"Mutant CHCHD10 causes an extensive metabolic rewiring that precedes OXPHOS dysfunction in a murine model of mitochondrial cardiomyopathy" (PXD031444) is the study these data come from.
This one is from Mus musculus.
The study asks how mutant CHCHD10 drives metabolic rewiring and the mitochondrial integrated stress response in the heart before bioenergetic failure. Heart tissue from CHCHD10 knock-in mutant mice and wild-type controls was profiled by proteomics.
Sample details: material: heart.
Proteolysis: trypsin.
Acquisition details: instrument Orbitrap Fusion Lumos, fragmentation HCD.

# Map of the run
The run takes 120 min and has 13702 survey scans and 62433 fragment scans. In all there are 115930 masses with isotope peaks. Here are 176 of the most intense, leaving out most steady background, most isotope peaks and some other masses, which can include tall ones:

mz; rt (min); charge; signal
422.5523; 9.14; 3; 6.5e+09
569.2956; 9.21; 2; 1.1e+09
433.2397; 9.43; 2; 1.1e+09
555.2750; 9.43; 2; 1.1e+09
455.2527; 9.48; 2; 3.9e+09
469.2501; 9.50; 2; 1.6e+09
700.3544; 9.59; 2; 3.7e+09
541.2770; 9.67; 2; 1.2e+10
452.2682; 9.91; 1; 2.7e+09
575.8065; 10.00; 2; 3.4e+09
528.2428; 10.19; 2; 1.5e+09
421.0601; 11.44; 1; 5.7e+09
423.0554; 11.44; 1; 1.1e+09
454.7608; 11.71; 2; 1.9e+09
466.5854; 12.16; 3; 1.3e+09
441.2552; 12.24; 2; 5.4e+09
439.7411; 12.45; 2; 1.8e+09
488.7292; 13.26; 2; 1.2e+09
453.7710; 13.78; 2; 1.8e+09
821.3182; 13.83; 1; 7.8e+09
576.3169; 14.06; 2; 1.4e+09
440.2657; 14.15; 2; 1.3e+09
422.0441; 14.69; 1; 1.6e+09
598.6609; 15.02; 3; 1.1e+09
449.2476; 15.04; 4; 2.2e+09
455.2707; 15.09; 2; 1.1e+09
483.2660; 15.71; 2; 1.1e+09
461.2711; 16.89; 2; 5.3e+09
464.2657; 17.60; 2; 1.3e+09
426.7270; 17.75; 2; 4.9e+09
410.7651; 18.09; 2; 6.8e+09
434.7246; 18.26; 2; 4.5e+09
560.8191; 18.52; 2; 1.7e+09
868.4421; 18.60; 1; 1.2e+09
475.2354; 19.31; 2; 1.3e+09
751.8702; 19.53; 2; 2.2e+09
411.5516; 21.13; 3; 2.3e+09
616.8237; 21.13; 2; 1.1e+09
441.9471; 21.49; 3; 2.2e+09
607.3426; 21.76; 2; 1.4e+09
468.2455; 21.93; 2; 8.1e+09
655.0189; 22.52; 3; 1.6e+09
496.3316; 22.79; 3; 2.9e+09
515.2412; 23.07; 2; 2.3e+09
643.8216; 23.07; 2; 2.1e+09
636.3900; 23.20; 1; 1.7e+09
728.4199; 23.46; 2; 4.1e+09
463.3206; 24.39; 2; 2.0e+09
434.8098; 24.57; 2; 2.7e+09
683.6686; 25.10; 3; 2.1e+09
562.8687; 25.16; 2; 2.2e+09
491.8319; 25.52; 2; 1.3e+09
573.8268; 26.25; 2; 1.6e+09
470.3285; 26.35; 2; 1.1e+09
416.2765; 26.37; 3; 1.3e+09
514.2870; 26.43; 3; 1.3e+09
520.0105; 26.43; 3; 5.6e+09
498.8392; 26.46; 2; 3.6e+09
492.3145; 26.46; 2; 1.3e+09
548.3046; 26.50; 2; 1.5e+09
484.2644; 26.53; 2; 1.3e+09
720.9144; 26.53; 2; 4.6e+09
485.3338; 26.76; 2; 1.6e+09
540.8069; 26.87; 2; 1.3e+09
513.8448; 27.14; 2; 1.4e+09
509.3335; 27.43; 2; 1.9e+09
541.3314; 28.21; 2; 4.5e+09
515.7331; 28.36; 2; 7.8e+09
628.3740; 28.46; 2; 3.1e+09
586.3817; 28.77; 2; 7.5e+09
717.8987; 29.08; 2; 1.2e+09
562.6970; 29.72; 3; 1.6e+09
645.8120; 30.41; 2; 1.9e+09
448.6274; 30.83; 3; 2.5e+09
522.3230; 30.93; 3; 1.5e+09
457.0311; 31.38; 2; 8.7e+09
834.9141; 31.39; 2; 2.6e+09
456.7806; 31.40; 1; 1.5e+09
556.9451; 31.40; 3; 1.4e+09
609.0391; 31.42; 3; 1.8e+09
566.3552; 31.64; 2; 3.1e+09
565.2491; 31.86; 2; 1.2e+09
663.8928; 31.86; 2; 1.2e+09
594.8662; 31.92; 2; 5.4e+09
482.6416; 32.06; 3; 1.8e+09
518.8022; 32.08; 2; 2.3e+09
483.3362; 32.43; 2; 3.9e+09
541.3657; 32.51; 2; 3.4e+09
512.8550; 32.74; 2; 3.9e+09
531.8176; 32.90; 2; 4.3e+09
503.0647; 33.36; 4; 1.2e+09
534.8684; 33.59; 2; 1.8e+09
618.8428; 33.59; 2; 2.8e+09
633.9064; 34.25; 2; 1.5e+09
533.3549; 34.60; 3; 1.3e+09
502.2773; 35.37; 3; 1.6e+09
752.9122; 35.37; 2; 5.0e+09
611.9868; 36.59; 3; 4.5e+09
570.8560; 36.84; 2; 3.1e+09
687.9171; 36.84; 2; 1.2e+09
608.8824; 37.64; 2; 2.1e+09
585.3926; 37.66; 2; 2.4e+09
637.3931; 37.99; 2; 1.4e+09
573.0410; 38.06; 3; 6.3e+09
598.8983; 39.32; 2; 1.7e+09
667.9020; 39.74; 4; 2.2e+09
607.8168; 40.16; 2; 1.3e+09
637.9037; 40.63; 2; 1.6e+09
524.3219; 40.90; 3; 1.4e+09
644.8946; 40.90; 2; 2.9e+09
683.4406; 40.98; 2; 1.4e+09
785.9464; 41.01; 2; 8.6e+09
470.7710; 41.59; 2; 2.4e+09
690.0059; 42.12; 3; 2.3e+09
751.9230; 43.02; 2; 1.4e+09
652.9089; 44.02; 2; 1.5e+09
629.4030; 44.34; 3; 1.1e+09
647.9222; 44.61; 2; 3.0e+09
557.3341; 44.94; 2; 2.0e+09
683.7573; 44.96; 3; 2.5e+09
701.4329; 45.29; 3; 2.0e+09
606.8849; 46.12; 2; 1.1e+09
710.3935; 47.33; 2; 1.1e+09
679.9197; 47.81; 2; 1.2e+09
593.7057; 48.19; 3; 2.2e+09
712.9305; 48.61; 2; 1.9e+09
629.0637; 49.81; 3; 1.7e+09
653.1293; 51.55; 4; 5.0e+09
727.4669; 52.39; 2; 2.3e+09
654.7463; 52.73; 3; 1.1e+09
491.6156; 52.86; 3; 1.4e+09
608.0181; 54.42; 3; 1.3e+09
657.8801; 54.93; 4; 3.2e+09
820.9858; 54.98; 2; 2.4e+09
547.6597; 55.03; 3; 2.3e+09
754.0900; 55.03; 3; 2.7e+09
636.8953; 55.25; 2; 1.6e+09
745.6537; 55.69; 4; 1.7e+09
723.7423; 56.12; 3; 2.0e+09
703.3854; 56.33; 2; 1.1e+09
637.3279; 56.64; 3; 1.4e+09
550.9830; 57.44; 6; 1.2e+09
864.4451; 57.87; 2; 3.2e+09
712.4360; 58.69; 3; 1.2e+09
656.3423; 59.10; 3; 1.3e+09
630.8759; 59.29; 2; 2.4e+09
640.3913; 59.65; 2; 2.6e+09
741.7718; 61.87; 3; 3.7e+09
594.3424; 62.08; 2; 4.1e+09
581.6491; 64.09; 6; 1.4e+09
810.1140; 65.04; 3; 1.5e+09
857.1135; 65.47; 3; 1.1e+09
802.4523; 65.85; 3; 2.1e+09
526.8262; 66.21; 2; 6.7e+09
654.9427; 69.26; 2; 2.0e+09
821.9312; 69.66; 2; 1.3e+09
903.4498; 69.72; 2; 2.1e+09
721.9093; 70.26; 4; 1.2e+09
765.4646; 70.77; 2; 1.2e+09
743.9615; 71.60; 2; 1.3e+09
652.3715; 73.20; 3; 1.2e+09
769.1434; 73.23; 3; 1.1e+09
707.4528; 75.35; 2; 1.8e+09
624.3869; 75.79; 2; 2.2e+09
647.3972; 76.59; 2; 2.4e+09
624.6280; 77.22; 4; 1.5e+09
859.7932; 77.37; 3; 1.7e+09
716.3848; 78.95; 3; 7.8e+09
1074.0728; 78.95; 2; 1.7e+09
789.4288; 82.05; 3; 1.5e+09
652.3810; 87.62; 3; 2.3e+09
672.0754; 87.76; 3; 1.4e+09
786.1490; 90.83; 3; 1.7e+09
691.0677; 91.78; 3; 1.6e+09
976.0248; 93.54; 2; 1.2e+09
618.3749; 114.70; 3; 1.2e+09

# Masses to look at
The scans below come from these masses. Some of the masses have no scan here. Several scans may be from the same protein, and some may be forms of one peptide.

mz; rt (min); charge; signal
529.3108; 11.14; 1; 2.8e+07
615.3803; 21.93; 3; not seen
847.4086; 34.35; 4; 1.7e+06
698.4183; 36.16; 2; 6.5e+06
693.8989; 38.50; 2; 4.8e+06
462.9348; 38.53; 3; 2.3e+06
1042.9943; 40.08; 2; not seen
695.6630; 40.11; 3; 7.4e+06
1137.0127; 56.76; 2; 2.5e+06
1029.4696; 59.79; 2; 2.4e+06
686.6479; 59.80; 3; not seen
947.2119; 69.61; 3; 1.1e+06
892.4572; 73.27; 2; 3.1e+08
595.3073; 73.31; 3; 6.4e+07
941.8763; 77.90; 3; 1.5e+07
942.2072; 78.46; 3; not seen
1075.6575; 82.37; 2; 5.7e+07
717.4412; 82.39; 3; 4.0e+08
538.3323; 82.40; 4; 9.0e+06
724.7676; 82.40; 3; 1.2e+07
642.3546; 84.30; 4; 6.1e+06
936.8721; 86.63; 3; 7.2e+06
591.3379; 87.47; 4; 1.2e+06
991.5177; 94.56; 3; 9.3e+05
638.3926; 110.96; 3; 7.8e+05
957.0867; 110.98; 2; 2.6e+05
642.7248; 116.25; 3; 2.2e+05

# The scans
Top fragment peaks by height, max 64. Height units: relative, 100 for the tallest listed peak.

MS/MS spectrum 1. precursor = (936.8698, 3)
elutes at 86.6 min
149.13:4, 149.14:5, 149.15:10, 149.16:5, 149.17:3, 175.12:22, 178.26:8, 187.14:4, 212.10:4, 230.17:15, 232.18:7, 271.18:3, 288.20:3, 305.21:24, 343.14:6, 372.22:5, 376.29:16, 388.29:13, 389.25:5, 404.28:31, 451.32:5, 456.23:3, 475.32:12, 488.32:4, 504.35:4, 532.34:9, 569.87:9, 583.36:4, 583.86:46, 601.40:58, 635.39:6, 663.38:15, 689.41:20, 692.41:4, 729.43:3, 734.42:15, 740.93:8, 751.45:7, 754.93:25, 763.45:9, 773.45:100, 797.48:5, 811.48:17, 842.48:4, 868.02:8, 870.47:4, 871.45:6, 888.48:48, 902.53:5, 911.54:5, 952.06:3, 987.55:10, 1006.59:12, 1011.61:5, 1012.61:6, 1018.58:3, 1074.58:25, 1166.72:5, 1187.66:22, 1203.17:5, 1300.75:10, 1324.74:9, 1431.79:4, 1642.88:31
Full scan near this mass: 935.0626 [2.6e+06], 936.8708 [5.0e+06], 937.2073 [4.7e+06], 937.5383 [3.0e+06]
Peak annotations: y1 +R at 175.12, y2 +I at 288.20, y3 +T at 389.25, y4 +V at 488.32, y5 +L at 601.40, y7 +GD at 773.45, y8 +N[+0.9840] at 888.48, y9 +V at 987.55, y10 +S at 1074.58, y11 +I at 1187.66, y12 +I at 1300.75, y13 +M at 1431.79, y15 +PN at 1642.88, y20(2+) at 1203.17, b1 +[+304.2071]-V at 404.28, b2 +A at 475.32, b3 +G at 532.34, b4 +M at 663.38, b5 +A at 734.42, b6 +K[+304.2071] at 1166.72, b6(2+) at 583.86, b8(2+) +PN at 689.41, b9(2+) +M at 754.93, b10(2+) +I at 811.48, b11(2+) +I at 868.02, b12(2+) +S at 911.54, b14(2+) +VN[+0.9840] at 1018.58, y2-NH3 at 271.18, y3-NH3 at 372.22, y8-H2O at 870.47, y8-NH3 at 871.45, b12-H2O(2+) at 902.53, b13-H2O(2+) at 952.06, a1 at 376.29, a3 at 504.35, a4 at 635.39, int PN at 212.10, int PNM at 343.14, int PNMI at 456.23, int GMAK[+304.2071] at 692.41, intact tag at 305.21
Matches:
#1 [+304.2071]-VAGMAK[+304.2071]PNMIISVN[+0.9840]GDLVTIR: 0.99
Protein: Fatty acid-binding protein, adipocyte (Fabp4, P04117)

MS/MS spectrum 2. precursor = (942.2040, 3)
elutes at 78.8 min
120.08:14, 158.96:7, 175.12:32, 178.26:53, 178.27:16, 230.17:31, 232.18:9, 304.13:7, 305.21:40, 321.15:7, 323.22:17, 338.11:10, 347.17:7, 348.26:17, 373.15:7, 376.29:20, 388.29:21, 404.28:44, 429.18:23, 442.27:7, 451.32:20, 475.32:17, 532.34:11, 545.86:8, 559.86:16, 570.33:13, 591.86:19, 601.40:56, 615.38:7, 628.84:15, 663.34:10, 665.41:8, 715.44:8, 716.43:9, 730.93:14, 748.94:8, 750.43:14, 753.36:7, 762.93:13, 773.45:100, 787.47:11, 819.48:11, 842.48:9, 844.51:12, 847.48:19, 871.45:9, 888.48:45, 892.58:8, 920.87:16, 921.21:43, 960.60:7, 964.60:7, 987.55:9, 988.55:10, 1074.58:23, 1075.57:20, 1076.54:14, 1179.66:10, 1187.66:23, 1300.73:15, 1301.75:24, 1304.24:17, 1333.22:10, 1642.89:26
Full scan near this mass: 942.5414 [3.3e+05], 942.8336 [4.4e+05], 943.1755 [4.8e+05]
Against scan 1, the neutral mass is about 16.00 Da heavier. The peaks in common include that scan's y5, y7, y8, y9, y10, y11, y12 and y15. Moved by the same mass, divided by the ion's charge: that scan's b5 to 750.43, b6(2+) to 591.86, b9(2+) to 762.93, b10(2+) to 819.48.
Peak annotations: y1 +R at 175.12, y5 at 601.40, y6 +D at 716.43, y7 +G at 773.45, y8 +N[+0.9840] at 888.48, y9 +V at 987.55, y10 +S at 1074.58, y11 +I at 1187.66, y12 +I at 1300.73, y15 +PNM at 1642.89, b1 +[+304.2071]-V at 404.28, b2 +A at 475.32, b3 +G at 532.34, b5 +M[+15.9949]A at 750.43, b6(2+) +K[+304.2071] at 591.86, b9(2+) +PNM at 762.93, b10(2+) +I at 819.48, y8-NH3 at 871.45, b4-CH4SO at 615.38, a1 at 376.29, prec-CH4SO(3+) at 920.87, int AK[+304.2071]PN at 715.44, intact tag at 305.21, prec-CH4SO(3+) iso1 at 921.21, y9 iso1 at 988.55, y12 iso1 at 1301.75
Matches:
#1 [+304.2071]-VAGM[+15.9949]AK[+304.2071]PNMIISVN[+0.9840]GDLVTIR: 0.99
Protein: Fatty acid-binding protein, adipocyte (Fabp4, P04117)

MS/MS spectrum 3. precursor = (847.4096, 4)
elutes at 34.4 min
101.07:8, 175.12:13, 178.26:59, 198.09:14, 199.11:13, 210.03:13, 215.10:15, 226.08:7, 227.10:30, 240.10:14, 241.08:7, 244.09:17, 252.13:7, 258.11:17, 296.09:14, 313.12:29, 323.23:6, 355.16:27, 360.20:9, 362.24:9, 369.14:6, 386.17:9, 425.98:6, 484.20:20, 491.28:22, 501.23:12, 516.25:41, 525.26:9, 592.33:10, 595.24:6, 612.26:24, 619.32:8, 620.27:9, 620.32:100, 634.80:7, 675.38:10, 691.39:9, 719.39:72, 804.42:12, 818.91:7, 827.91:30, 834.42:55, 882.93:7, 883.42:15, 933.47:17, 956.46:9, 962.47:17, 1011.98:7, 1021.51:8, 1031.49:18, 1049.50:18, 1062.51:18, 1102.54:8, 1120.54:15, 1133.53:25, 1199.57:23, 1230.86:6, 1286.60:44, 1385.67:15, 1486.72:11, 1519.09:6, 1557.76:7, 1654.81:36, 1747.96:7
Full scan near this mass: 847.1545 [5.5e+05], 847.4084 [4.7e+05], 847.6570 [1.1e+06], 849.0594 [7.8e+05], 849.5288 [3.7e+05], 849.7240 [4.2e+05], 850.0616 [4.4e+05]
Peak annotations: none made
Matches: no confident match

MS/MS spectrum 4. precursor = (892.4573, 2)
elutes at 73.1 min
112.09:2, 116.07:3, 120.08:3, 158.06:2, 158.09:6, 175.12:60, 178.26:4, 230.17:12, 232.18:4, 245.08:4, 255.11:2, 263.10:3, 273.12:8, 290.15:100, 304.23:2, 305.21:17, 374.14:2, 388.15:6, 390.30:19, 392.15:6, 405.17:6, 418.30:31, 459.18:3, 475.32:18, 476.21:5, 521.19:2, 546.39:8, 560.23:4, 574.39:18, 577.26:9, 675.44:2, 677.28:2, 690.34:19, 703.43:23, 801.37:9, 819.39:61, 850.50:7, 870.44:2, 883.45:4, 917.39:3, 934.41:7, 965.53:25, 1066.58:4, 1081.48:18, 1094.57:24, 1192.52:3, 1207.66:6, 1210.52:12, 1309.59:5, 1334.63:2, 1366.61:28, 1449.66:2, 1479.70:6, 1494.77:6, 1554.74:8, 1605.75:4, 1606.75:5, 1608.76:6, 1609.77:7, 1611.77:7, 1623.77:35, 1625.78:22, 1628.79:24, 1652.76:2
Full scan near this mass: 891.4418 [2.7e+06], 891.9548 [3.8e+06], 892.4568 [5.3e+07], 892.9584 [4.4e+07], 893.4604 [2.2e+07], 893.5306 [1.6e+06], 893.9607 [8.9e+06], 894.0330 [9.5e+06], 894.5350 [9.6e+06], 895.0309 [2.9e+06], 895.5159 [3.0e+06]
Peak annotations: y1 +R at 175.12, y2 +D at 290.15, y3 +D at 405.17, y4 +A at 476.21, y5 +T at 577.26, y6 +I at 690.34, y7 +E at 819.39, y8 +D at 934.41, y9 +F at 1081.48, y10 +E at 1210.52, y11 +V at 1309.59, y12 +G at 1366.61, b1 +[+304.2071]-L at 418.30, b2 +G at 475.32, b3 +V at 574.39, b4 +E at 703.43, b5 +F at 850.50, b6 +D at 965.53, b7 +E at 1094.57, b8 +I at 1207.66, b11 +TAD at 1494.77, y1-NH3 at 158.09, y2-NH3 at 273.12, y3-NH3 at 388.15, y4-NH3 at 459.18, y5-NH3 at 560.23, y7-H2O at 801.37, y8-NH3 at 917.39, y10-H2O at 1192.52, a1 at 390.30, a3 at 546.39, a4 at 675.44, a7 at 1066.58, prec-H2O(2+) at 883.45, int DE at 245.08, int FD at 263.10, int EFD-H2O at 374.14, int EFD at 392.15, int EFDE at 521.19, immonium R-NH3 at 112.09, immonium F at 120.08, intact tag at 305.21
Matches:
#1 [+304.2071]-LGVEFDEITADDR: 0.99
Protein: Fatty acid-binding protein, adipocyte (Fabp4, P04117)

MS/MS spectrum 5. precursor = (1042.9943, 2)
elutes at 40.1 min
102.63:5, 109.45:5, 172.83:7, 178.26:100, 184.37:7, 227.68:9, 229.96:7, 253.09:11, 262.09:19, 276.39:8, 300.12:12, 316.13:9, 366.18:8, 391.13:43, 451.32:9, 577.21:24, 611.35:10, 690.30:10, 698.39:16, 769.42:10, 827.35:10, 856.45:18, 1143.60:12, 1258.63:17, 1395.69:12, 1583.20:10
Peak annotations: y1 +K[+304.2071] at 451.32, y2 +C[+57.0215] at 611.35, y3 +S at 698.39, y4 +A at 769.42, y5 +S at 856.45, y8 +SSL at 1143.60, y9 +D at 1258.63, y10 +H at 1395.69, b2 +TC[+57.0215] at 262.09, b3 +E at 391.13, b4 +W at 577.21, b5 +I at 690.30, b6 +H at 827.35, int HD at 253.09, int EW at 316.13, int IHD at 366.18
Matches:
#1 TC[+57.0215]EWIHDSSLSASC[+57.0215]K[+304.2071]: 0.99
Protein: Prosaposin (Psap, Q61207)

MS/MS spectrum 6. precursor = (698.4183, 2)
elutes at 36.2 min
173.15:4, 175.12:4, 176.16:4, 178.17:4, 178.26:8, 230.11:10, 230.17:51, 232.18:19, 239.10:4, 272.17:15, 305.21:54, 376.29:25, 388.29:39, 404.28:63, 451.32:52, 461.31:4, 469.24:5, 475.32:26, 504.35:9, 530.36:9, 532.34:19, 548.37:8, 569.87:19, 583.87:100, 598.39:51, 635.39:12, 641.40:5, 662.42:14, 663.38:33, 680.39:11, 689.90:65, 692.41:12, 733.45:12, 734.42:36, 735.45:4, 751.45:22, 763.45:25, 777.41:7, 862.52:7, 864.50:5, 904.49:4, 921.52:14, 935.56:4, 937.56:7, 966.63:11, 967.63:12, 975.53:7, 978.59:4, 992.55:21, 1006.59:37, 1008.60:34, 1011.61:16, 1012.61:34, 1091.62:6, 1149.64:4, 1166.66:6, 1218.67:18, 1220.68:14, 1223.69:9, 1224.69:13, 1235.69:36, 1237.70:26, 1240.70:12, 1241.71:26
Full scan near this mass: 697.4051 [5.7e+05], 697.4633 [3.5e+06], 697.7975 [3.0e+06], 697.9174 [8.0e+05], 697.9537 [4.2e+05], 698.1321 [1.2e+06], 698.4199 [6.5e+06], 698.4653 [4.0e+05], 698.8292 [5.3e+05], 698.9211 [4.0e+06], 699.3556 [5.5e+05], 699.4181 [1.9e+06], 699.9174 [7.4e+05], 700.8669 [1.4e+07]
Relative to scan 1, this peptide measures about 1412.77 Da lighter. The peaks in common include that scan's b1, b2, b3, b4, b5 and b6(2+). Moved by the same mass: that scan's y15 to 230.11 (y2 here).
Peak annotations: y2 +PN at 230.11, y3 +K[+304.2071] at 662.42, y4 +A at 733.45, y5 +M at 864.50, y6 +G at 921.52, y7 +A at 992.55, b1 +[+304.2071]-V at 404.28, b2 +A at 475.32, b3 +G at 532.34, b4 +M at 663.38, b5 +A at 734.42, b6(2+) +K[+304.2071] at 583.87, y6-NH3 at 904.49, y7-NH3 at 975.53, a1 at 376.29, a3 at 504.35, a4 at 635.39, prec-NH3(2+) at 689.90, int GMAK[+304.2071] at 692.41, intact tag at 305.21
Matches:
#1 [+304.2071]-VAGMAK[+304.2071]PN: 0.99
Protein: Fatty acid-binding protein, adipocyte (Fabp4, P04117)

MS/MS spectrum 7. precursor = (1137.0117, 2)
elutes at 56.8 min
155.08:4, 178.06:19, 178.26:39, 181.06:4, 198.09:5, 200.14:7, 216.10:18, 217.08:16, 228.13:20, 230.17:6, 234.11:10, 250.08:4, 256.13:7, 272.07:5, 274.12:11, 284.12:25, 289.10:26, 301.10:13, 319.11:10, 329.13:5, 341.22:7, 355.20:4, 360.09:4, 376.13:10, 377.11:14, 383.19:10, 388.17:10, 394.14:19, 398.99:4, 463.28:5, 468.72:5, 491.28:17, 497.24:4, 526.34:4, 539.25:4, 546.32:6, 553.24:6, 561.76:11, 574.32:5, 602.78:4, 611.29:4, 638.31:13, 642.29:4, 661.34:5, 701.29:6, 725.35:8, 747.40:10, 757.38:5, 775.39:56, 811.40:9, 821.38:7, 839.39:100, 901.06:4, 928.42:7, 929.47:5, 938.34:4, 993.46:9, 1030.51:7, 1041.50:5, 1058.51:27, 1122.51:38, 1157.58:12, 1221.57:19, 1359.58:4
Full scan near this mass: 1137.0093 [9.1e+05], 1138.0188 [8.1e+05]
Peak annotations: y2 +QS at 234.11, y3 +C[+57.0215] at 394.14, b2 +[+304.2071]-GE at 491.28, b3 +M[+15.9949] at 638.31, b4 +S at 725.35, b5 +N at 839.39, b7 +PG at 993.46, b8 +E at 1122.51, b9 +V at 1221.57, y2-H2O at 216.10, y2-NH3 at 217.08, y3-H2O at 376.13, y3-NH3 at 377.11, b3-CH4SO at 574.32, b4-CH4SO at 661.34, b5-CH4SO at 775.39, b5-H2O at 821.38, b7-CH4SO at 929.47, b8-CH4SO at 1058.51, b9-CH4SO at 1157.58, a2 at 463.28, a5 at 811.40, int PGE at 284.12, int C[+57.0215]SA-H2O at 301.10, int C[+57.0215]SA at 319.11, int LNL at 341.22, int PGEV at 383.19, int NLC[+57.0215] at 388.17
Matches:
#1 [+304.2071]-GEM[+15.9949]SNPGEVC[+57.0215]SALNLC[+57.0215]QS: 0.99
Protein: Prosaposin (Psap, Q61207)

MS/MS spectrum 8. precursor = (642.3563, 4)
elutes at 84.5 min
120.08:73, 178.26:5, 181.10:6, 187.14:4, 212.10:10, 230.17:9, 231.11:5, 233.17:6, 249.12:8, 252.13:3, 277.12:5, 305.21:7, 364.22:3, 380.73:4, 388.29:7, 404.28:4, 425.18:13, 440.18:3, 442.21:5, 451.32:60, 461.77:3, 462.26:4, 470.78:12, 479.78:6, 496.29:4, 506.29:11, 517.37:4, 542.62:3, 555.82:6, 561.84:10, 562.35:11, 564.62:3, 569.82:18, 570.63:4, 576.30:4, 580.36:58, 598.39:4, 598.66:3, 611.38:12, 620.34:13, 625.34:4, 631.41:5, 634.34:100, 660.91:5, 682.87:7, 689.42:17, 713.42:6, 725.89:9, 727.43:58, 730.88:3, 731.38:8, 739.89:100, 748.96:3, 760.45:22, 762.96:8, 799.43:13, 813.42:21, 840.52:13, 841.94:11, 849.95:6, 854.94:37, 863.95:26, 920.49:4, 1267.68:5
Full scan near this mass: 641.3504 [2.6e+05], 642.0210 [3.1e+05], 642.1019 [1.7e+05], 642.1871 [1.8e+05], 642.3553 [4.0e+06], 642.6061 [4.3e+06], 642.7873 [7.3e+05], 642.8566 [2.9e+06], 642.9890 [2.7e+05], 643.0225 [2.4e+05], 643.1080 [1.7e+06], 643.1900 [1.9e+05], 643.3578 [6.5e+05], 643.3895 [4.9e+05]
Peak annotations: y1 +K[+304.2071] at 451.32, y2 +E at 580.36, y3 +F at 727.43, y3(2+) at 364.22, y4 +L at 840.52, b7(2+) at 496.29, b8(2+) +F at 569.82, b9 +E at 1267.68, b9(2+) at 634.34, b10(2+) +P at 682.87, b11(2+) +N at 739.89, b12(2+) +F at 813.42, b13(2+) +T at 863.95, b14(2+) +L at 920.49, y2-H2O at 562.35, b9-H2O(2+) at 625.34, b11-H2O(2+) at 730.88, b11-NH3(2+) at 731.38, b13-H2O(2+) at 854.94, int PN at 212.10, int FT-H2O at 231.11, int FT at 249.12, int FE at 277.12, immonium F at 120.08, intact tag at 305.21
Matches:
#1 [+304.2071]-YVRPGGGFEPNFTLFEK[+304.2071]: 0.99
Protein: Glutathione peroxidase 1 (Gpx1, P11352)

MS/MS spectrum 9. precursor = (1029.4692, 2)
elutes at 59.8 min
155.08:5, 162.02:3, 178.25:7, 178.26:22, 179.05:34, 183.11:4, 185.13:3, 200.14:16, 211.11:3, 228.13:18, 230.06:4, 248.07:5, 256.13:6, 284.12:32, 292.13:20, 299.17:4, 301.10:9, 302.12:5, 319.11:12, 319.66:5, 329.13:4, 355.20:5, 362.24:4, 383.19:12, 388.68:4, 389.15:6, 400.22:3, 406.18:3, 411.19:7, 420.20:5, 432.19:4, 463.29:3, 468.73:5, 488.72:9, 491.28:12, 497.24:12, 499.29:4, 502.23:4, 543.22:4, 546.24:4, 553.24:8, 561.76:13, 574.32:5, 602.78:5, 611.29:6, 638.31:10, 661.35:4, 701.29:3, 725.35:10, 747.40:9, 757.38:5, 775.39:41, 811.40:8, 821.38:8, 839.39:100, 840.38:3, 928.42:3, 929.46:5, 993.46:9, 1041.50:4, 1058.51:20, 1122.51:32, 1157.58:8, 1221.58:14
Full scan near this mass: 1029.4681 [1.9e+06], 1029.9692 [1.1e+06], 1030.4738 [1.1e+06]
Relative to scan 7, this peptide measures about 215.09 Da lighter. The peaks in common include that scan's b2, b3, b4, b5, b7, b8 and b9. Moved by the same mass: that scan's y3 to 179.05 (y1 here).
Peak annotations: y1 +C[+57.0215] at 179.05, y2 +L at 292.13, y3 +N at 406.18, b1 +[+304.2071]-G at 362.24, b2 +E at 491.28, b3 +M[+15.9949] at 638.31, b4 +S at 725.35, b5 +N at 839.39, b7 +PG at 993.46, b8 +E at 1122.51, b9 +V at 1221.58, y3-NH3 at 389.15, y4-NH3 at 502.23, b3-CH4SO at 574.32, b4-CH4SO at 661.35, b5-CH4SO at 775.39, b5-H2O at 821.38, b7-CH4SO at 929.46, b8-CH4SO at 1058.51, b9-CH4SO at 1157.58, a2 at 463.29, a5 at 811.40, int PG at 155.08, int AL at 185.13, int LN-CO at 200.14, int LN at 228.13, int C[+57.0215]S-H2O at 230.06, int C[+57.0215]S at 248.07, int PGE at 284.12, int ALN at 299.17, int C[+57.0215]SA-H2O at 301.10, int C[+57.0215]SA at 319.11, int PGEV at 383.19, int C[+57.0215]SAL at 432.19, int PGEVC[+57.0215] at 543.22
Matches:
#1 [+304.2071]-GEM[+15.9949]SNPGEVC[+57.0215]SALNLC[+57.0215]: 0.98
Protein: Prosaposin (Psap, Q61207)

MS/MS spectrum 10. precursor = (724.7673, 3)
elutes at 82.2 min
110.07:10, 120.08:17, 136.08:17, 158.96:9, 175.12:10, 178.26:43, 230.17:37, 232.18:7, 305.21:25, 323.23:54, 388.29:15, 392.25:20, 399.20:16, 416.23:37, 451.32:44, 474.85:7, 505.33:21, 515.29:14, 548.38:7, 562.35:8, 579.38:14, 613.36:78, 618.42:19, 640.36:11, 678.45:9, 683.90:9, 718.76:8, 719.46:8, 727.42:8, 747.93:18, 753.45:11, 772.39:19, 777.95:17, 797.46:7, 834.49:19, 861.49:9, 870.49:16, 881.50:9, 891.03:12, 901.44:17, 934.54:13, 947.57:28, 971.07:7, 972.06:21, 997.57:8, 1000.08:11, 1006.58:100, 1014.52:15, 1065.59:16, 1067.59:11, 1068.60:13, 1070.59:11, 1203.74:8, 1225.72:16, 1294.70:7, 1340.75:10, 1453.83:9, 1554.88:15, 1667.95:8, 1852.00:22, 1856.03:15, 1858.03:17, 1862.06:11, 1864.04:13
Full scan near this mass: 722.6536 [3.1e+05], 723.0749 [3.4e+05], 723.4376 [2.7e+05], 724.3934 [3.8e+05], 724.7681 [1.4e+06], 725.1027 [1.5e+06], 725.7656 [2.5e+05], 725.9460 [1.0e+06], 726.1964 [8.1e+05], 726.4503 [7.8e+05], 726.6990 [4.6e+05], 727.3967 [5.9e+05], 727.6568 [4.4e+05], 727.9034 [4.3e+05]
Peak annotations: none made
Matches: unknown

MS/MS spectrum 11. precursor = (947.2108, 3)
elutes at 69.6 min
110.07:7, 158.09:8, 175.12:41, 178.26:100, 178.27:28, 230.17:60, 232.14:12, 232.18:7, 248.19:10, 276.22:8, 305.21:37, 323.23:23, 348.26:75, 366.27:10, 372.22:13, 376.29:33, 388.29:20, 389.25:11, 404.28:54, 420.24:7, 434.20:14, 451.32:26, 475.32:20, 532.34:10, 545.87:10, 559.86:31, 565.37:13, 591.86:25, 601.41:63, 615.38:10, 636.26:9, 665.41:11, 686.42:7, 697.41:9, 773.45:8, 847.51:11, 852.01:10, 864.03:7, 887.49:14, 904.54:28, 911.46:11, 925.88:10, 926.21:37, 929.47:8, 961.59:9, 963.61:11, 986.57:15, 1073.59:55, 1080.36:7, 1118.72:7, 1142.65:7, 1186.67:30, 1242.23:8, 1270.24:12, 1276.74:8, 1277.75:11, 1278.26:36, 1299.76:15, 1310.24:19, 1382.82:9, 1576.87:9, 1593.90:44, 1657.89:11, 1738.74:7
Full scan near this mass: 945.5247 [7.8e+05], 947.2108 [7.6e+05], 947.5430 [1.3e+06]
Relative to scan 2, the neutral mass is about 15.02 Da heavier. Recurring here: scan 2's b1, b2, b3, b6(2+), y1, y5 and y7. Moved by the same mass: scan 2's y15 to 1657.89.
Peak annotations: y1 +R at 175.12, y3 +TI at 389.25, y5 +LV at 601.41, y7 +GD at 773.45, y8 +N at 887.49, y9 +V at 986.57, y10 +S at 1073.59, y11 +I at 1186.67, y12 +I at 1299.76, y15 +PNM[+15.9949] at 1657.89, b1 +[+304.2071]-V at 404.28, b2 +A at 475.32, b3 +G at 532.34, b6(2+) +M[+15.9949]AK[+304.2071] at 591.86, b8(2+) +PN at 697.41, y1-NH3 at 158.09, y3-NH3 at 372.22, y15-CH4SO at 1593.90, b4-CH4SO at 615.38, b5-CH4SO at 686.42, b6-CH4SO at 1118.72, a1 at 376.29, prec-CH4SO(3+) at 925.88, intact tag at 305.21
Matches:
#1 [+304.2071]-VAGM[+15.9949]AK[+304.2071]PNM[+15.9949]IISVNGDLVTIR: 0.99
Protein: Fatty acid-binding protein, adipocyte (Fabp4, P04117)

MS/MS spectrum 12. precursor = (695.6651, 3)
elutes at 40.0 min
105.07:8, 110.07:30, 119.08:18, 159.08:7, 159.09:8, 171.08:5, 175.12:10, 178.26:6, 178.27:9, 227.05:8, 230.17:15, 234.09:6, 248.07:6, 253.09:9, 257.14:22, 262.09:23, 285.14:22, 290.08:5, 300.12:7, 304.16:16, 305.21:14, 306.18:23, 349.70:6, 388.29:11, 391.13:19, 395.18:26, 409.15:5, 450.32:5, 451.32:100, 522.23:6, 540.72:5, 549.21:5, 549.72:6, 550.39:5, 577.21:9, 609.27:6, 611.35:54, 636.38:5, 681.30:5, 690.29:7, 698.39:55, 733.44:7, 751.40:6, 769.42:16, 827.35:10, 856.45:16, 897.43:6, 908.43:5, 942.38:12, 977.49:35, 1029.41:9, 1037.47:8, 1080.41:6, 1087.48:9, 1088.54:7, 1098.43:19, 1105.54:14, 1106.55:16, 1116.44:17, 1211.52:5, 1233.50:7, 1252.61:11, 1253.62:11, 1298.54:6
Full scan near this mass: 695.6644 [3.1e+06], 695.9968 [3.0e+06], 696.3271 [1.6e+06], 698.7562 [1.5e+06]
The same neutral mass as scan 5, at another charge and at about the same time. The peaks in common include that scan's b4, b5, b6, y1, y2, y3, y4 and y5.
Peak annotations: y1 +K[+304.2071] at 451.32, y2 +C[+57.0215] at 611.35, y2(2+) at 306.18, y3 +S at 698.39, y3(2+) at 349.70, y4 +A at 769.42, y5 +S at 856.45, b2 +TC[+57.0215] at 262.09, b3 +E at 391.13, b4 +W at 577.21, b5 +I at 690.29, b6 +H at 827.35, b7 +D at 942.38, b8 +S at 1029.41, b9 +S at 1116.44, b9-H2O at 1098.43, b9-H2O(2+) at 549.72, b10-H2O at 1211.52, b11-H2O at 1298.54, a2 at 234.09, a4 at 549.21, int SA at 159.08, int SC[+57.0215] at 248.07, int HD at 253.09, int C[+57.0215]E at 290.08, immonium H at 110.07, immonium W at 159.09, intact tag at 305.21
Matches:
#1 TC[+57.0215]EWIHDSSLSASC[+57.0215]K[+304.2071]: 0.99
Protein: Prosaposin (Psap, Q61207)

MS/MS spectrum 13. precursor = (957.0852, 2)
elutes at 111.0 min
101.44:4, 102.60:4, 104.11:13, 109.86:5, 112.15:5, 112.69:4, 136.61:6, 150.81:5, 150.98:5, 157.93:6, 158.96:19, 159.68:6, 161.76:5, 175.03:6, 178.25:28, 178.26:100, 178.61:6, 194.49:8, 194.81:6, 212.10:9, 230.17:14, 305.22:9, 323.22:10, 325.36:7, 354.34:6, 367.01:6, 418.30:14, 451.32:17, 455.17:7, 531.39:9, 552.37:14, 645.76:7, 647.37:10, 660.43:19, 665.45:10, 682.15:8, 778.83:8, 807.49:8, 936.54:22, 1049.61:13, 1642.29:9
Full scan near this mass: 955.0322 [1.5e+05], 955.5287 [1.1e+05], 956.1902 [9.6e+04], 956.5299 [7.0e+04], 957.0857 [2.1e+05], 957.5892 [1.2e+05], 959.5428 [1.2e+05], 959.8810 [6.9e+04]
Peak annotations: y1 +K[+304.2071] at 451.32, y2 +T at 552.37, y3 +L at 665.45, b1 +[+304.2071]-L at 418.30, b2 +L at 531.39, b3 +E at 660.43, b4 +F at 807.49, b5 +E at 936.54, b6 +L at 1049.61, intact tag at 305.22
Matches:
#1 [+304.2071]-LLEFELAQLTK[+304.2071]: 0.99
Protein: Rho-associated protein kinase 1 (Rock1, P70335)

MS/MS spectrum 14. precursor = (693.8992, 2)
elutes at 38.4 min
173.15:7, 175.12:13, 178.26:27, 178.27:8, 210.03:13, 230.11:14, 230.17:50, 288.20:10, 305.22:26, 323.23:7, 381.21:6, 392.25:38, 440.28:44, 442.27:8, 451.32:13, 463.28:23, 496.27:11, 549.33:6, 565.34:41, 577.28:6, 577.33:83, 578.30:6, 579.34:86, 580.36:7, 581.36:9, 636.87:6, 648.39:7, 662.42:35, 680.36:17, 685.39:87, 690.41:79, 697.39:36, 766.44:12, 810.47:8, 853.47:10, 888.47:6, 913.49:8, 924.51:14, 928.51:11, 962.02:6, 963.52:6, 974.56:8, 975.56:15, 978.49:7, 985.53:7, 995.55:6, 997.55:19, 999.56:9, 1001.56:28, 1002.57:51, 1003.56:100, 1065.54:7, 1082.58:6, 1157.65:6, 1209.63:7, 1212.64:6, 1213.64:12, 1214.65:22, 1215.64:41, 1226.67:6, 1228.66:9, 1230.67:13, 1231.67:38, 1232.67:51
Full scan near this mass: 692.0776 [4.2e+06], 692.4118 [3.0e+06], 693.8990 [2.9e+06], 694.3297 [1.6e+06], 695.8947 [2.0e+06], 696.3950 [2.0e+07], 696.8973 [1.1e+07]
Peak annotations: y1 +R at 175.12, y5 at 697.39, y6 +L at 810.47, y7 +N at 924.51, y8 +A at 995.55, b1 +[+304.2071]-S at 392.25, b2 +A at 463.28, b3 +N at 577.33, b4 +L at 690.41, y5-NH3 at 680.36, a3 at 549.33, a4 at 662.42, prec-NH3(2+) at 685.39, intact tag at 305.22
Matches:
#1 [+304.2071]-SANLTRHQR: 0.95
Protein: Zinc finger protein 84 (Zfp84, Q9D654)

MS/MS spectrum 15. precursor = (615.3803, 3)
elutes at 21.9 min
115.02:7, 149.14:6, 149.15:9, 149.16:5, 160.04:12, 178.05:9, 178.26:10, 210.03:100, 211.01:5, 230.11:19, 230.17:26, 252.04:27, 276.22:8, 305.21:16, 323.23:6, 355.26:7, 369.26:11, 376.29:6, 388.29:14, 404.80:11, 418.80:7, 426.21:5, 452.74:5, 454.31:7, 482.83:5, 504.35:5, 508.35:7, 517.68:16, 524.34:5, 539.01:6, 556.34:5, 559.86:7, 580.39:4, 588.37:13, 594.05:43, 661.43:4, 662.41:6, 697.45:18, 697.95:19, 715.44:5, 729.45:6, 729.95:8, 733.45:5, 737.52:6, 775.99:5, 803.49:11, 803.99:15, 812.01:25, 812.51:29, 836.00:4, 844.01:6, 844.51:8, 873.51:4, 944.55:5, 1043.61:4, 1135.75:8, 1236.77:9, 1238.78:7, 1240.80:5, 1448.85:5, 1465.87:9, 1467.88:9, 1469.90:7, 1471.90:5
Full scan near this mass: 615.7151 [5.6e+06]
Relative to scan 6, the neutral mass is about 448.30 Da heavier. The peaks in common include scan 6's y2, y3 and y4.
Peak annotations: y2 +PN at 230.11, y3 +K[+304.2071] at 662.41, y4 +A at 733.45, b1 +[+304.2071]-K[+304.2071] at 737.52, b1(2+) at 369.26, b2(2+) +V at 418.80, b3(2+) +A at 454.31, b4(2+) +G at 482.83, b5(2+) +M[+15.9949] at 556.34, y4-H2O at 715.44, y6-CH4SO at 873.51, y7-CH4SO at 944.55, y8-CH4SO at 1043.61, prec-CH4SO(3+) at 594.05, intact tag at 305.21
Matches:
#1 [+304.2071]-K[+304.2071]VAGM[+15.9949]AK[+304.2071]PN: 0.90
Protein: Fatty acid-binding protein, adipocyte (Fabp4, P04117)

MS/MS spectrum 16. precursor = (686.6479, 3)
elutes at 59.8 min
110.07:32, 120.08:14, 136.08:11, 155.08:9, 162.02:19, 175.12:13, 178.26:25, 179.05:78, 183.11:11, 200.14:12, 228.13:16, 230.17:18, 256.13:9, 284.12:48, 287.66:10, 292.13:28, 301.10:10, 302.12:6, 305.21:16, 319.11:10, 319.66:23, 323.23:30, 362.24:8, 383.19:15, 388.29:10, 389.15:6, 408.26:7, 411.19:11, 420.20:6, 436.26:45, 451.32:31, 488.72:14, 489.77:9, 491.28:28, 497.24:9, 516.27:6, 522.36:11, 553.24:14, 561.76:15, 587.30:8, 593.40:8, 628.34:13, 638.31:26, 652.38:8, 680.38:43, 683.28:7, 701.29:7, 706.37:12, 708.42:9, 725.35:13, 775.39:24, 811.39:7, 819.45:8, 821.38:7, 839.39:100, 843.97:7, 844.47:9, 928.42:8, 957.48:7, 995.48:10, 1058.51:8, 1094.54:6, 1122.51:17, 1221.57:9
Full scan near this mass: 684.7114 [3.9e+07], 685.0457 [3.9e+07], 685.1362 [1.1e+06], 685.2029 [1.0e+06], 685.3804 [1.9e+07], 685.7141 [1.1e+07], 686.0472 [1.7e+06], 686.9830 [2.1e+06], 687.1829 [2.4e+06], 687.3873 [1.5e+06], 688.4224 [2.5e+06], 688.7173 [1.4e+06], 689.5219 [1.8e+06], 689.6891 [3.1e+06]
Same neutral mass as scan 9, in a different charge state and at about the same time. Recurring here: that scan's b2, b3, b4, b5, b8, b9, y1 and y2.
Peak annotations: y1 +C[+57.0215] at 179.05, y2 +L at 292.13, b1 +[+304.2071]-G at 362.24, b2 +E at 491.28, b3 +M[+15.9949] at 638.31, b4 +S at 725.35, b5 +N at 839.39, b8 +PGE at 1122.51, b9 +V at 1221.57, y3-NH3 at 389.15, b5-CH4SO at 775.39, b5-H2O at 821.38, b8-CH4SO at 1058.51, a5 at 811.39, int PGE at 284.12, int C[+57.0215]SA-H2O at 301.10, int C[+57.0215]SA at 319.11, int PGEV at 383.19, intact tag at 305.21
Matches:
#1 [+304.2071]-GEM[+15.9949]SNPGEVC[+57.0215]SALNLC[+57.0215]: 0.98
Protein: Prosaposin (Psap, Q61207)

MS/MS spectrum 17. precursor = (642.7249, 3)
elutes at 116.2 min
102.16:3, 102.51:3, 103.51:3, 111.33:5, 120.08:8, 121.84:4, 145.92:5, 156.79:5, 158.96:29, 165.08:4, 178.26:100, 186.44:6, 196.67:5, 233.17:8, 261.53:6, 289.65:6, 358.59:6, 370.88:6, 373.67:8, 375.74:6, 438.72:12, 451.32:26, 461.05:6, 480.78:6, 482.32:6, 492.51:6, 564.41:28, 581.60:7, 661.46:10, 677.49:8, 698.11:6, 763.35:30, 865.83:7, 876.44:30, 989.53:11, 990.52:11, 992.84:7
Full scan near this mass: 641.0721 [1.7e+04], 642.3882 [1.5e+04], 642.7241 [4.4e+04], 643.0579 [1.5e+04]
Peak annotations: y1 +K[+304.2071] at 451.32, y2 +L at 564.41, y3 +I at 677.49, b4 at 763.35, b5 +L at 876.44, b6 +L at 989.53, immonium F at 120.08
Matches:
#1 [+304.2071]-DNNDLLLFILK[+304.2071]: 0.99
Protein: DNA replication licensing factor MCM2 (Mcm2, P97310)

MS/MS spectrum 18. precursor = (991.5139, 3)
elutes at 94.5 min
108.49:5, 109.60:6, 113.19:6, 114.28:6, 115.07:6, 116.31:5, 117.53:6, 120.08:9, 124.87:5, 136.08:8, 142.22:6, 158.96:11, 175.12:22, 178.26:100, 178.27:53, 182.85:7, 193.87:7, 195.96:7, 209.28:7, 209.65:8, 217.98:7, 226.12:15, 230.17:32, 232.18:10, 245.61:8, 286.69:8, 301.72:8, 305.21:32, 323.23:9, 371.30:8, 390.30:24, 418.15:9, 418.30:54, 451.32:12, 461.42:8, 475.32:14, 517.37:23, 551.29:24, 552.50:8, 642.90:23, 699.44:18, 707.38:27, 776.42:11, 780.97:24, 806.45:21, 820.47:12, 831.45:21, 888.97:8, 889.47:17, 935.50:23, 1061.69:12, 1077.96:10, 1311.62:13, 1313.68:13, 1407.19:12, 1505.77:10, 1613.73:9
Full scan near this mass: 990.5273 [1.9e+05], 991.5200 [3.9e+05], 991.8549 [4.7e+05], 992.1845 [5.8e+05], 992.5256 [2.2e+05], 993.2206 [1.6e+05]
Peak annotations: y1 +R at 175.12, y5 at 551.29, y7 +GV at 707.38, y8 +V at 806.45, y9 +E at 935.50, y12(2+) +YMK[+304.2071] at 831.45, y13(2+) +D at 888.97, b1 +[+304.2071]-L at 418.30, b2 +V at 517.37, b5 +SSE at 820.47, b18(2+) at 1313.68, a1 at 390.30, immonium F at 120.08, immonium Y at 136.08, intact tag at 305.21, y13(2+) iso1 at 889.47
Matches:
#1 [+304.2071]-LVSSENFDDYMK[+304.2071]EVGVGFATR: 0.99
Protein: Fatty acid-binding protein, adipocyte (Fabp4, P04117)

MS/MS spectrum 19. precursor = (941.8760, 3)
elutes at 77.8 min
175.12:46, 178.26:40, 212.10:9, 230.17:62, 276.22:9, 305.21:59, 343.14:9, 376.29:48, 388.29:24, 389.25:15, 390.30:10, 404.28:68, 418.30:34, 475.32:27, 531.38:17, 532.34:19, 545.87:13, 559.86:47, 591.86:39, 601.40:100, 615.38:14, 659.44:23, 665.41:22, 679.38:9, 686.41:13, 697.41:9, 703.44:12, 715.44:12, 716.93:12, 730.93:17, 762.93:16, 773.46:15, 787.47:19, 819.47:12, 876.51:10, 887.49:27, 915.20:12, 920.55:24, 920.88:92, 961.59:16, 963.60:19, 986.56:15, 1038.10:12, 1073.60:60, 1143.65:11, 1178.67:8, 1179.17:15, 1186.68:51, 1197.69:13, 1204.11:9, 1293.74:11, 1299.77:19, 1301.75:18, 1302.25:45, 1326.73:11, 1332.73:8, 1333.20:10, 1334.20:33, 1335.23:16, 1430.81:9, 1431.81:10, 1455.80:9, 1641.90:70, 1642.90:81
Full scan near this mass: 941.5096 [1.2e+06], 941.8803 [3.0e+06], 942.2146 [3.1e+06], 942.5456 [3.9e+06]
Against scan 11, the neutral mass is about 16.00 Da lighter. Shared peaks include that scan's y3, y5, y7, y8, y9, y10, y11 and y12. Moved by the same mass: scan 11's y15 to 1641.90.
Peak annotations: y1 +R at 175.12, y3 +TI at 389.25, y5 +LV at 601.40, y7 +GD at 773.46, y8 +N at 887.49, y9 +V at 986.56, y10 +S at 1073.60, y11 +I at 1186.68, y12 +I at 1299.77, y13 +M at 1430.81, y15 +PN at 1641.90, b1 +[+304.2071]-V at 404.28, b2 +A at 475.32, b3 +G at 532.34, b4 +M[+15.9949] at 679.38, b6(2+) +AK[+304.2071] at 591.86, b8(2+) +PN at 697.41, b9(2+) +M at 762.93, b10(2+) +I at 819.47, b4-CH4SO at 615.38, b5-CH4SO at 686.41, a1 at 376.29, prec-CH4SO(3+) at 920.55, int PN at 212.10, int PNM at 343.14, int AK[+304.2071]PN at 715.44, intact tag at 305.21, y13 iso1 at 1431.81, y15 iso1 at 1642.90
Matches:
#1 [+304.2071]-VAGM[+15.9949]AK[+304.2071]PNMIISVNGDLVTIR: 0.99
Protein: Fatty acid-binding protein, adipocyte (Fabp4, P04117)

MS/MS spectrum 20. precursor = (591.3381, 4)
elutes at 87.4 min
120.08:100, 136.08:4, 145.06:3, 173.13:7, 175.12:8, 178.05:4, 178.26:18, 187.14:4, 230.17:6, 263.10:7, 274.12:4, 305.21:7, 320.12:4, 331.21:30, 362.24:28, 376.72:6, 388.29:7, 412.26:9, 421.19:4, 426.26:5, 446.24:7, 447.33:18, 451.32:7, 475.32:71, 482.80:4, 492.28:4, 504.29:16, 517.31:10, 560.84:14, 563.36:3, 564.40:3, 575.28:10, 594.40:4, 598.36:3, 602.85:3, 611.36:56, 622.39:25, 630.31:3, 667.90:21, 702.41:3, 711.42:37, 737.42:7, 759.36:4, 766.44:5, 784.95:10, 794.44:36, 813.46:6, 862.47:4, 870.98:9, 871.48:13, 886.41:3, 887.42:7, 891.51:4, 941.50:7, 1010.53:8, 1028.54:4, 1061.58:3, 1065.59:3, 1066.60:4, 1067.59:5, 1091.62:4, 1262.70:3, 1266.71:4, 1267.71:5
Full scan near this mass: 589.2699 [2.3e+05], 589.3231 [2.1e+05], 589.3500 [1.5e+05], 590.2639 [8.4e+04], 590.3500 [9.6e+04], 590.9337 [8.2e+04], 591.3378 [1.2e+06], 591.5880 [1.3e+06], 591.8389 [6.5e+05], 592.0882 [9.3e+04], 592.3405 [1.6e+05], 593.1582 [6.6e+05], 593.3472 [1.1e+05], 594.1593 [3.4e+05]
Peak annotations: none made
Matches: no confident match

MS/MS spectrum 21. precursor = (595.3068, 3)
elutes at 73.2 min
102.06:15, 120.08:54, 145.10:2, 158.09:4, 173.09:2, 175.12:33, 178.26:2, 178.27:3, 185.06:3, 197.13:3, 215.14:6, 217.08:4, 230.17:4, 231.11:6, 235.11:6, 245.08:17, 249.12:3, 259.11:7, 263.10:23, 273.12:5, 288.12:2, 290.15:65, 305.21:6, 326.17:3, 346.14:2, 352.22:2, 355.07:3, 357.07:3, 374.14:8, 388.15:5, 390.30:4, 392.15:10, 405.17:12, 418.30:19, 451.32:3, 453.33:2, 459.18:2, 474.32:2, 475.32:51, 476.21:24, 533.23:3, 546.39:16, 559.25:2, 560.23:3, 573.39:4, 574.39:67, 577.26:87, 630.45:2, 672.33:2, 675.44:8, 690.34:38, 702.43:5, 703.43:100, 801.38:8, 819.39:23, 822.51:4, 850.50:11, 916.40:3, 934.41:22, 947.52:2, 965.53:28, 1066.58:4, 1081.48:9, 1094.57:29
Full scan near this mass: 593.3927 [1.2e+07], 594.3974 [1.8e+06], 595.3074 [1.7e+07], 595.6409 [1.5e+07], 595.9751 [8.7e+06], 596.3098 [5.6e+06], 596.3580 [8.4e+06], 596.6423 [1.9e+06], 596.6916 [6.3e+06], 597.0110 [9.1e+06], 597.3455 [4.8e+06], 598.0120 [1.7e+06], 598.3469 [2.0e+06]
Same neutral mass as scan 4, in a different charge state and at about the same time. The peaks in common include scan 4's y2, y3, y4, y5, y6, y7, y8 and y9.
Peak annotations: y1 +R at 175.12, y2 +D at 290.15, y3 +D at 405.17, y4 +A at 476.21, y5 +T at 577.26, y6 +I at 690.34, y7 +E at 819.39, y8 +D at 934.41, y9 +F at 1081.48, b1 +[+304.2071]-L at 418.30, b2 +G at 475.32, b3 +V at 574.39, b4 +E at 703.43, b5 +F at 850.50, b6 +D at 965.53, b7 +E at 1094.57, y1-NH3 at 158.09, y2-NH3 at 273.12, y3-NH3 at 388.15, y4-NH3 at 459.18, y5-H2O at 559.25, y5-NH3 at 560.23, y6-H2O at 672.33, y7-H2O at 801.38, y8-H2O at 916.40, b6-H2O at 947.52, a1 at 390.30, a3 at 546.39, a4 at 675.44, a5 at 822.51, a7 at 1066.58, int TA-CO at 145.10, int TA at 173.09, int IT-H2O at 197.13, int IT at 215.14, int DE-CO at 217.08, int FD-CO at 235.11, int DE at 245.08, int FD at 263.10, int TAD at 288.12, int EFD-H2O at 374.14, int EFD at 392.15, immonium E at 102.06, immonium F at 120.08, intact tag at 305.21
Matches:
#1 [+304.2071]-LGVEFDEITADDR: 0.99
Protein: Fatty acid-binding protein, adipocyte (Fabp4, P04117)

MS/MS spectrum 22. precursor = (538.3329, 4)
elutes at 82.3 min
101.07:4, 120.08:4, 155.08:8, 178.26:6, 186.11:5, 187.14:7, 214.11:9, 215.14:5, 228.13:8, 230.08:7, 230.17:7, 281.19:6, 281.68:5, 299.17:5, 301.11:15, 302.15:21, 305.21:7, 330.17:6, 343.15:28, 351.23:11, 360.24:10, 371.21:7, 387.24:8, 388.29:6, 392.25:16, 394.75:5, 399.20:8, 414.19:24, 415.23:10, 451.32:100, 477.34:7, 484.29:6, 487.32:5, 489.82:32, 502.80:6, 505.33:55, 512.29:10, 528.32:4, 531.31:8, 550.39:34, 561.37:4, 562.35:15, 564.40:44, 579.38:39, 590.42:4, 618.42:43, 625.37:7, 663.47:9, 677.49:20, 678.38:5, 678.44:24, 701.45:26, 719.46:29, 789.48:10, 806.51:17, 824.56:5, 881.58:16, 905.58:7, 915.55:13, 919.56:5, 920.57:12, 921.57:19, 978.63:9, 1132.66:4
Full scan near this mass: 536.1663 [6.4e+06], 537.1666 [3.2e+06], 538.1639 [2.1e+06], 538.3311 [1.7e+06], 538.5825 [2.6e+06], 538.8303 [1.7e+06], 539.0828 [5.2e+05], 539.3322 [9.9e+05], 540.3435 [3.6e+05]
Peak annotations: y1 +K[+304.2071] at 451.32, y2 +Q at 579.38, y3 +V at 678.44, y4 +Q at 806.51, y5 +V at 905.58, b1 +[+304.2071]-S at 392.25, b2 +I at 505.33, b3 +I at 618.42, b4 +T at 719.46, b9 at 1132.66, y2-H2O at 561.37, y2-NH3 at 562.35, y2-NH3(2+) at 281.68, y4-NH3 at 789.48, b2-H2O at 487.32, b4-H2O at 701.45, a2 at 477.34, a3 at 590.42, int IT-CO at 187.14, int IT at 215.14, int VQ at 228.13, int DGG at 230.08, int GGAL at 299.17, int DGGA at 301.11, int TLD at 330.17, immonium Q at 101.07, intact tag at 305.21
Matches:
#1 [+304.2071]-SIITLDGGALVQVQK[+304.2071]: 0.99
Protein: Fatty acid-binding protein, adipocyte (Fabp4, P04117)

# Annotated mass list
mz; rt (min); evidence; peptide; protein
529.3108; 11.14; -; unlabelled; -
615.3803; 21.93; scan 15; [+304.2071]-K[+304.2071]VAGM[+15.9949]AK[+304.2071]PN; Fabp4
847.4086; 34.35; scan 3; unlabelled; -
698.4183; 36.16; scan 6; [+304.2071]-VAGMAK[+304.2071]PN; Fabp4
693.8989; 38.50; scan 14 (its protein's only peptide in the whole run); [+304.2071]-SANLTRHQR; Zfp84 (rests on one peptide)
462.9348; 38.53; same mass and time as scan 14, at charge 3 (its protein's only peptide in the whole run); [+304.2071]-SANLTRHQR; Zfp84 (rests on one peptide)
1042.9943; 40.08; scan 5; TC[+57.0215]EWIHDSSLSASC[+57.0215]K[+304.2071]; Psap
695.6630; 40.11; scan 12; TC[+57.0215]EWIHDSSLSASC[+57.0215]K[+304.2071]; Psap
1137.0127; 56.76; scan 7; [+304.2071]-GEM[+15.9949]SNPGEVC[+57.0215]SALNLC[+57.0215]QS; Psap
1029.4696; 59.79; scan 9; [+304.2071]-GEM[+15.9949]SNPGEVC[+57.0215]SALNLC[+57.0215]; Psap
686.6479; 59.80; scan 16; [+304.2071]-GEM[+15.9949]SNPGEVC[+57.0215]SALNLC[+57.0215]; Psap
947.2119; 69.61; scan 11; [+304.2071]-VAGM[+15.9949]AK[+304.2071]PNM[+15.9949]IISVNGDLVTIR; Fabp4
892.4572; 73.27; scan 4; [+304.2071]-LGVEFDEITADDR; Fabp4
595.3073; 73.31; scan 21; [+304.2071]-LGVEFDEITADDR; Fabp4
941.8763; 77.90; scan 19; [+304.2071]-VAGM[+15.9949]AK[+304.2071]PNMIISVNGDLVTIR; Fabp4
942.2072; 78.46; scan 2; [+304.2071]-VAGM[+15.9949]AK[+304.2071]PNMIISVN[+0.9840]GDLVTIR; Fabp4
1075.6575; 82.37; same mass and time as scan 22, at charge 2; [+304.2071]-SIITLDGGALVQVQK[+304.2071]; Fabp4
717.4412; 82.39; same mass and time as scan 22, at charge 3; [+304.2071]-SIITLDGGALVQVQK[+304.2071]; Fabp4
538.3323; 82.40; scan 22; [+304.2071]-SIITLDGGALVQVQK[+304.2071]; Fabp4
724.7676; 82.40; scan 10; unlabelled; -
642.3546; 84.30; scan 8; [+304.2071]-YVRPGGGFEPNFTLFEK[+304.2071]; Gpx1
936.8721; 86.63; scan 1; [+304.2071]-VAGMAK[+304.2071]PNMIISVN[+0.9840]GDLVTIR; Fabp4
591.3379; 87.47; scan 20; unlabelled; -
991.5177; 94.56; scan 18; [+304.2071]-LVSSENFDDYMK[+304.2071]EVGVGFATR; Fabp4
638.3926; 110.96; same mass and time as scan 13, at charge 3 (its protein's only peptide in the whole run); [+304.2071]-LLEFELAQLTK[+304.2071]; Rock1 (rests on one peptide)
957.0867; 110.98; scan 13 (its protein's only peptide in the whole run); [+304.2071]-LLEFELAQLTK[+304.2071]; Rock1 (rests on one peptide)
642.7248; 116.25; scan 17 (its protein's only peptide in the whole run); [+304.2071]-DNNDLLLFILK[+304.2071]; Mcm2 (rests on one peptide)

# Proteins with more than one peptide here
- Scans 1, 2, 4, 6, 11, 15, 18, 19, 21 and 22: 6 peptides of Fatty acid-binding protein, adipocyte (Fabp4, P04117). These scans cover residues 11-53, 67-79 and 83-97 of its 132 residues.
- Scans 5, 7, 9, 12 and 16: 3 peptides of Prosaposin (Psap, Q61207). These scans cover residues 93-107 and 123-140 of its 557 residues.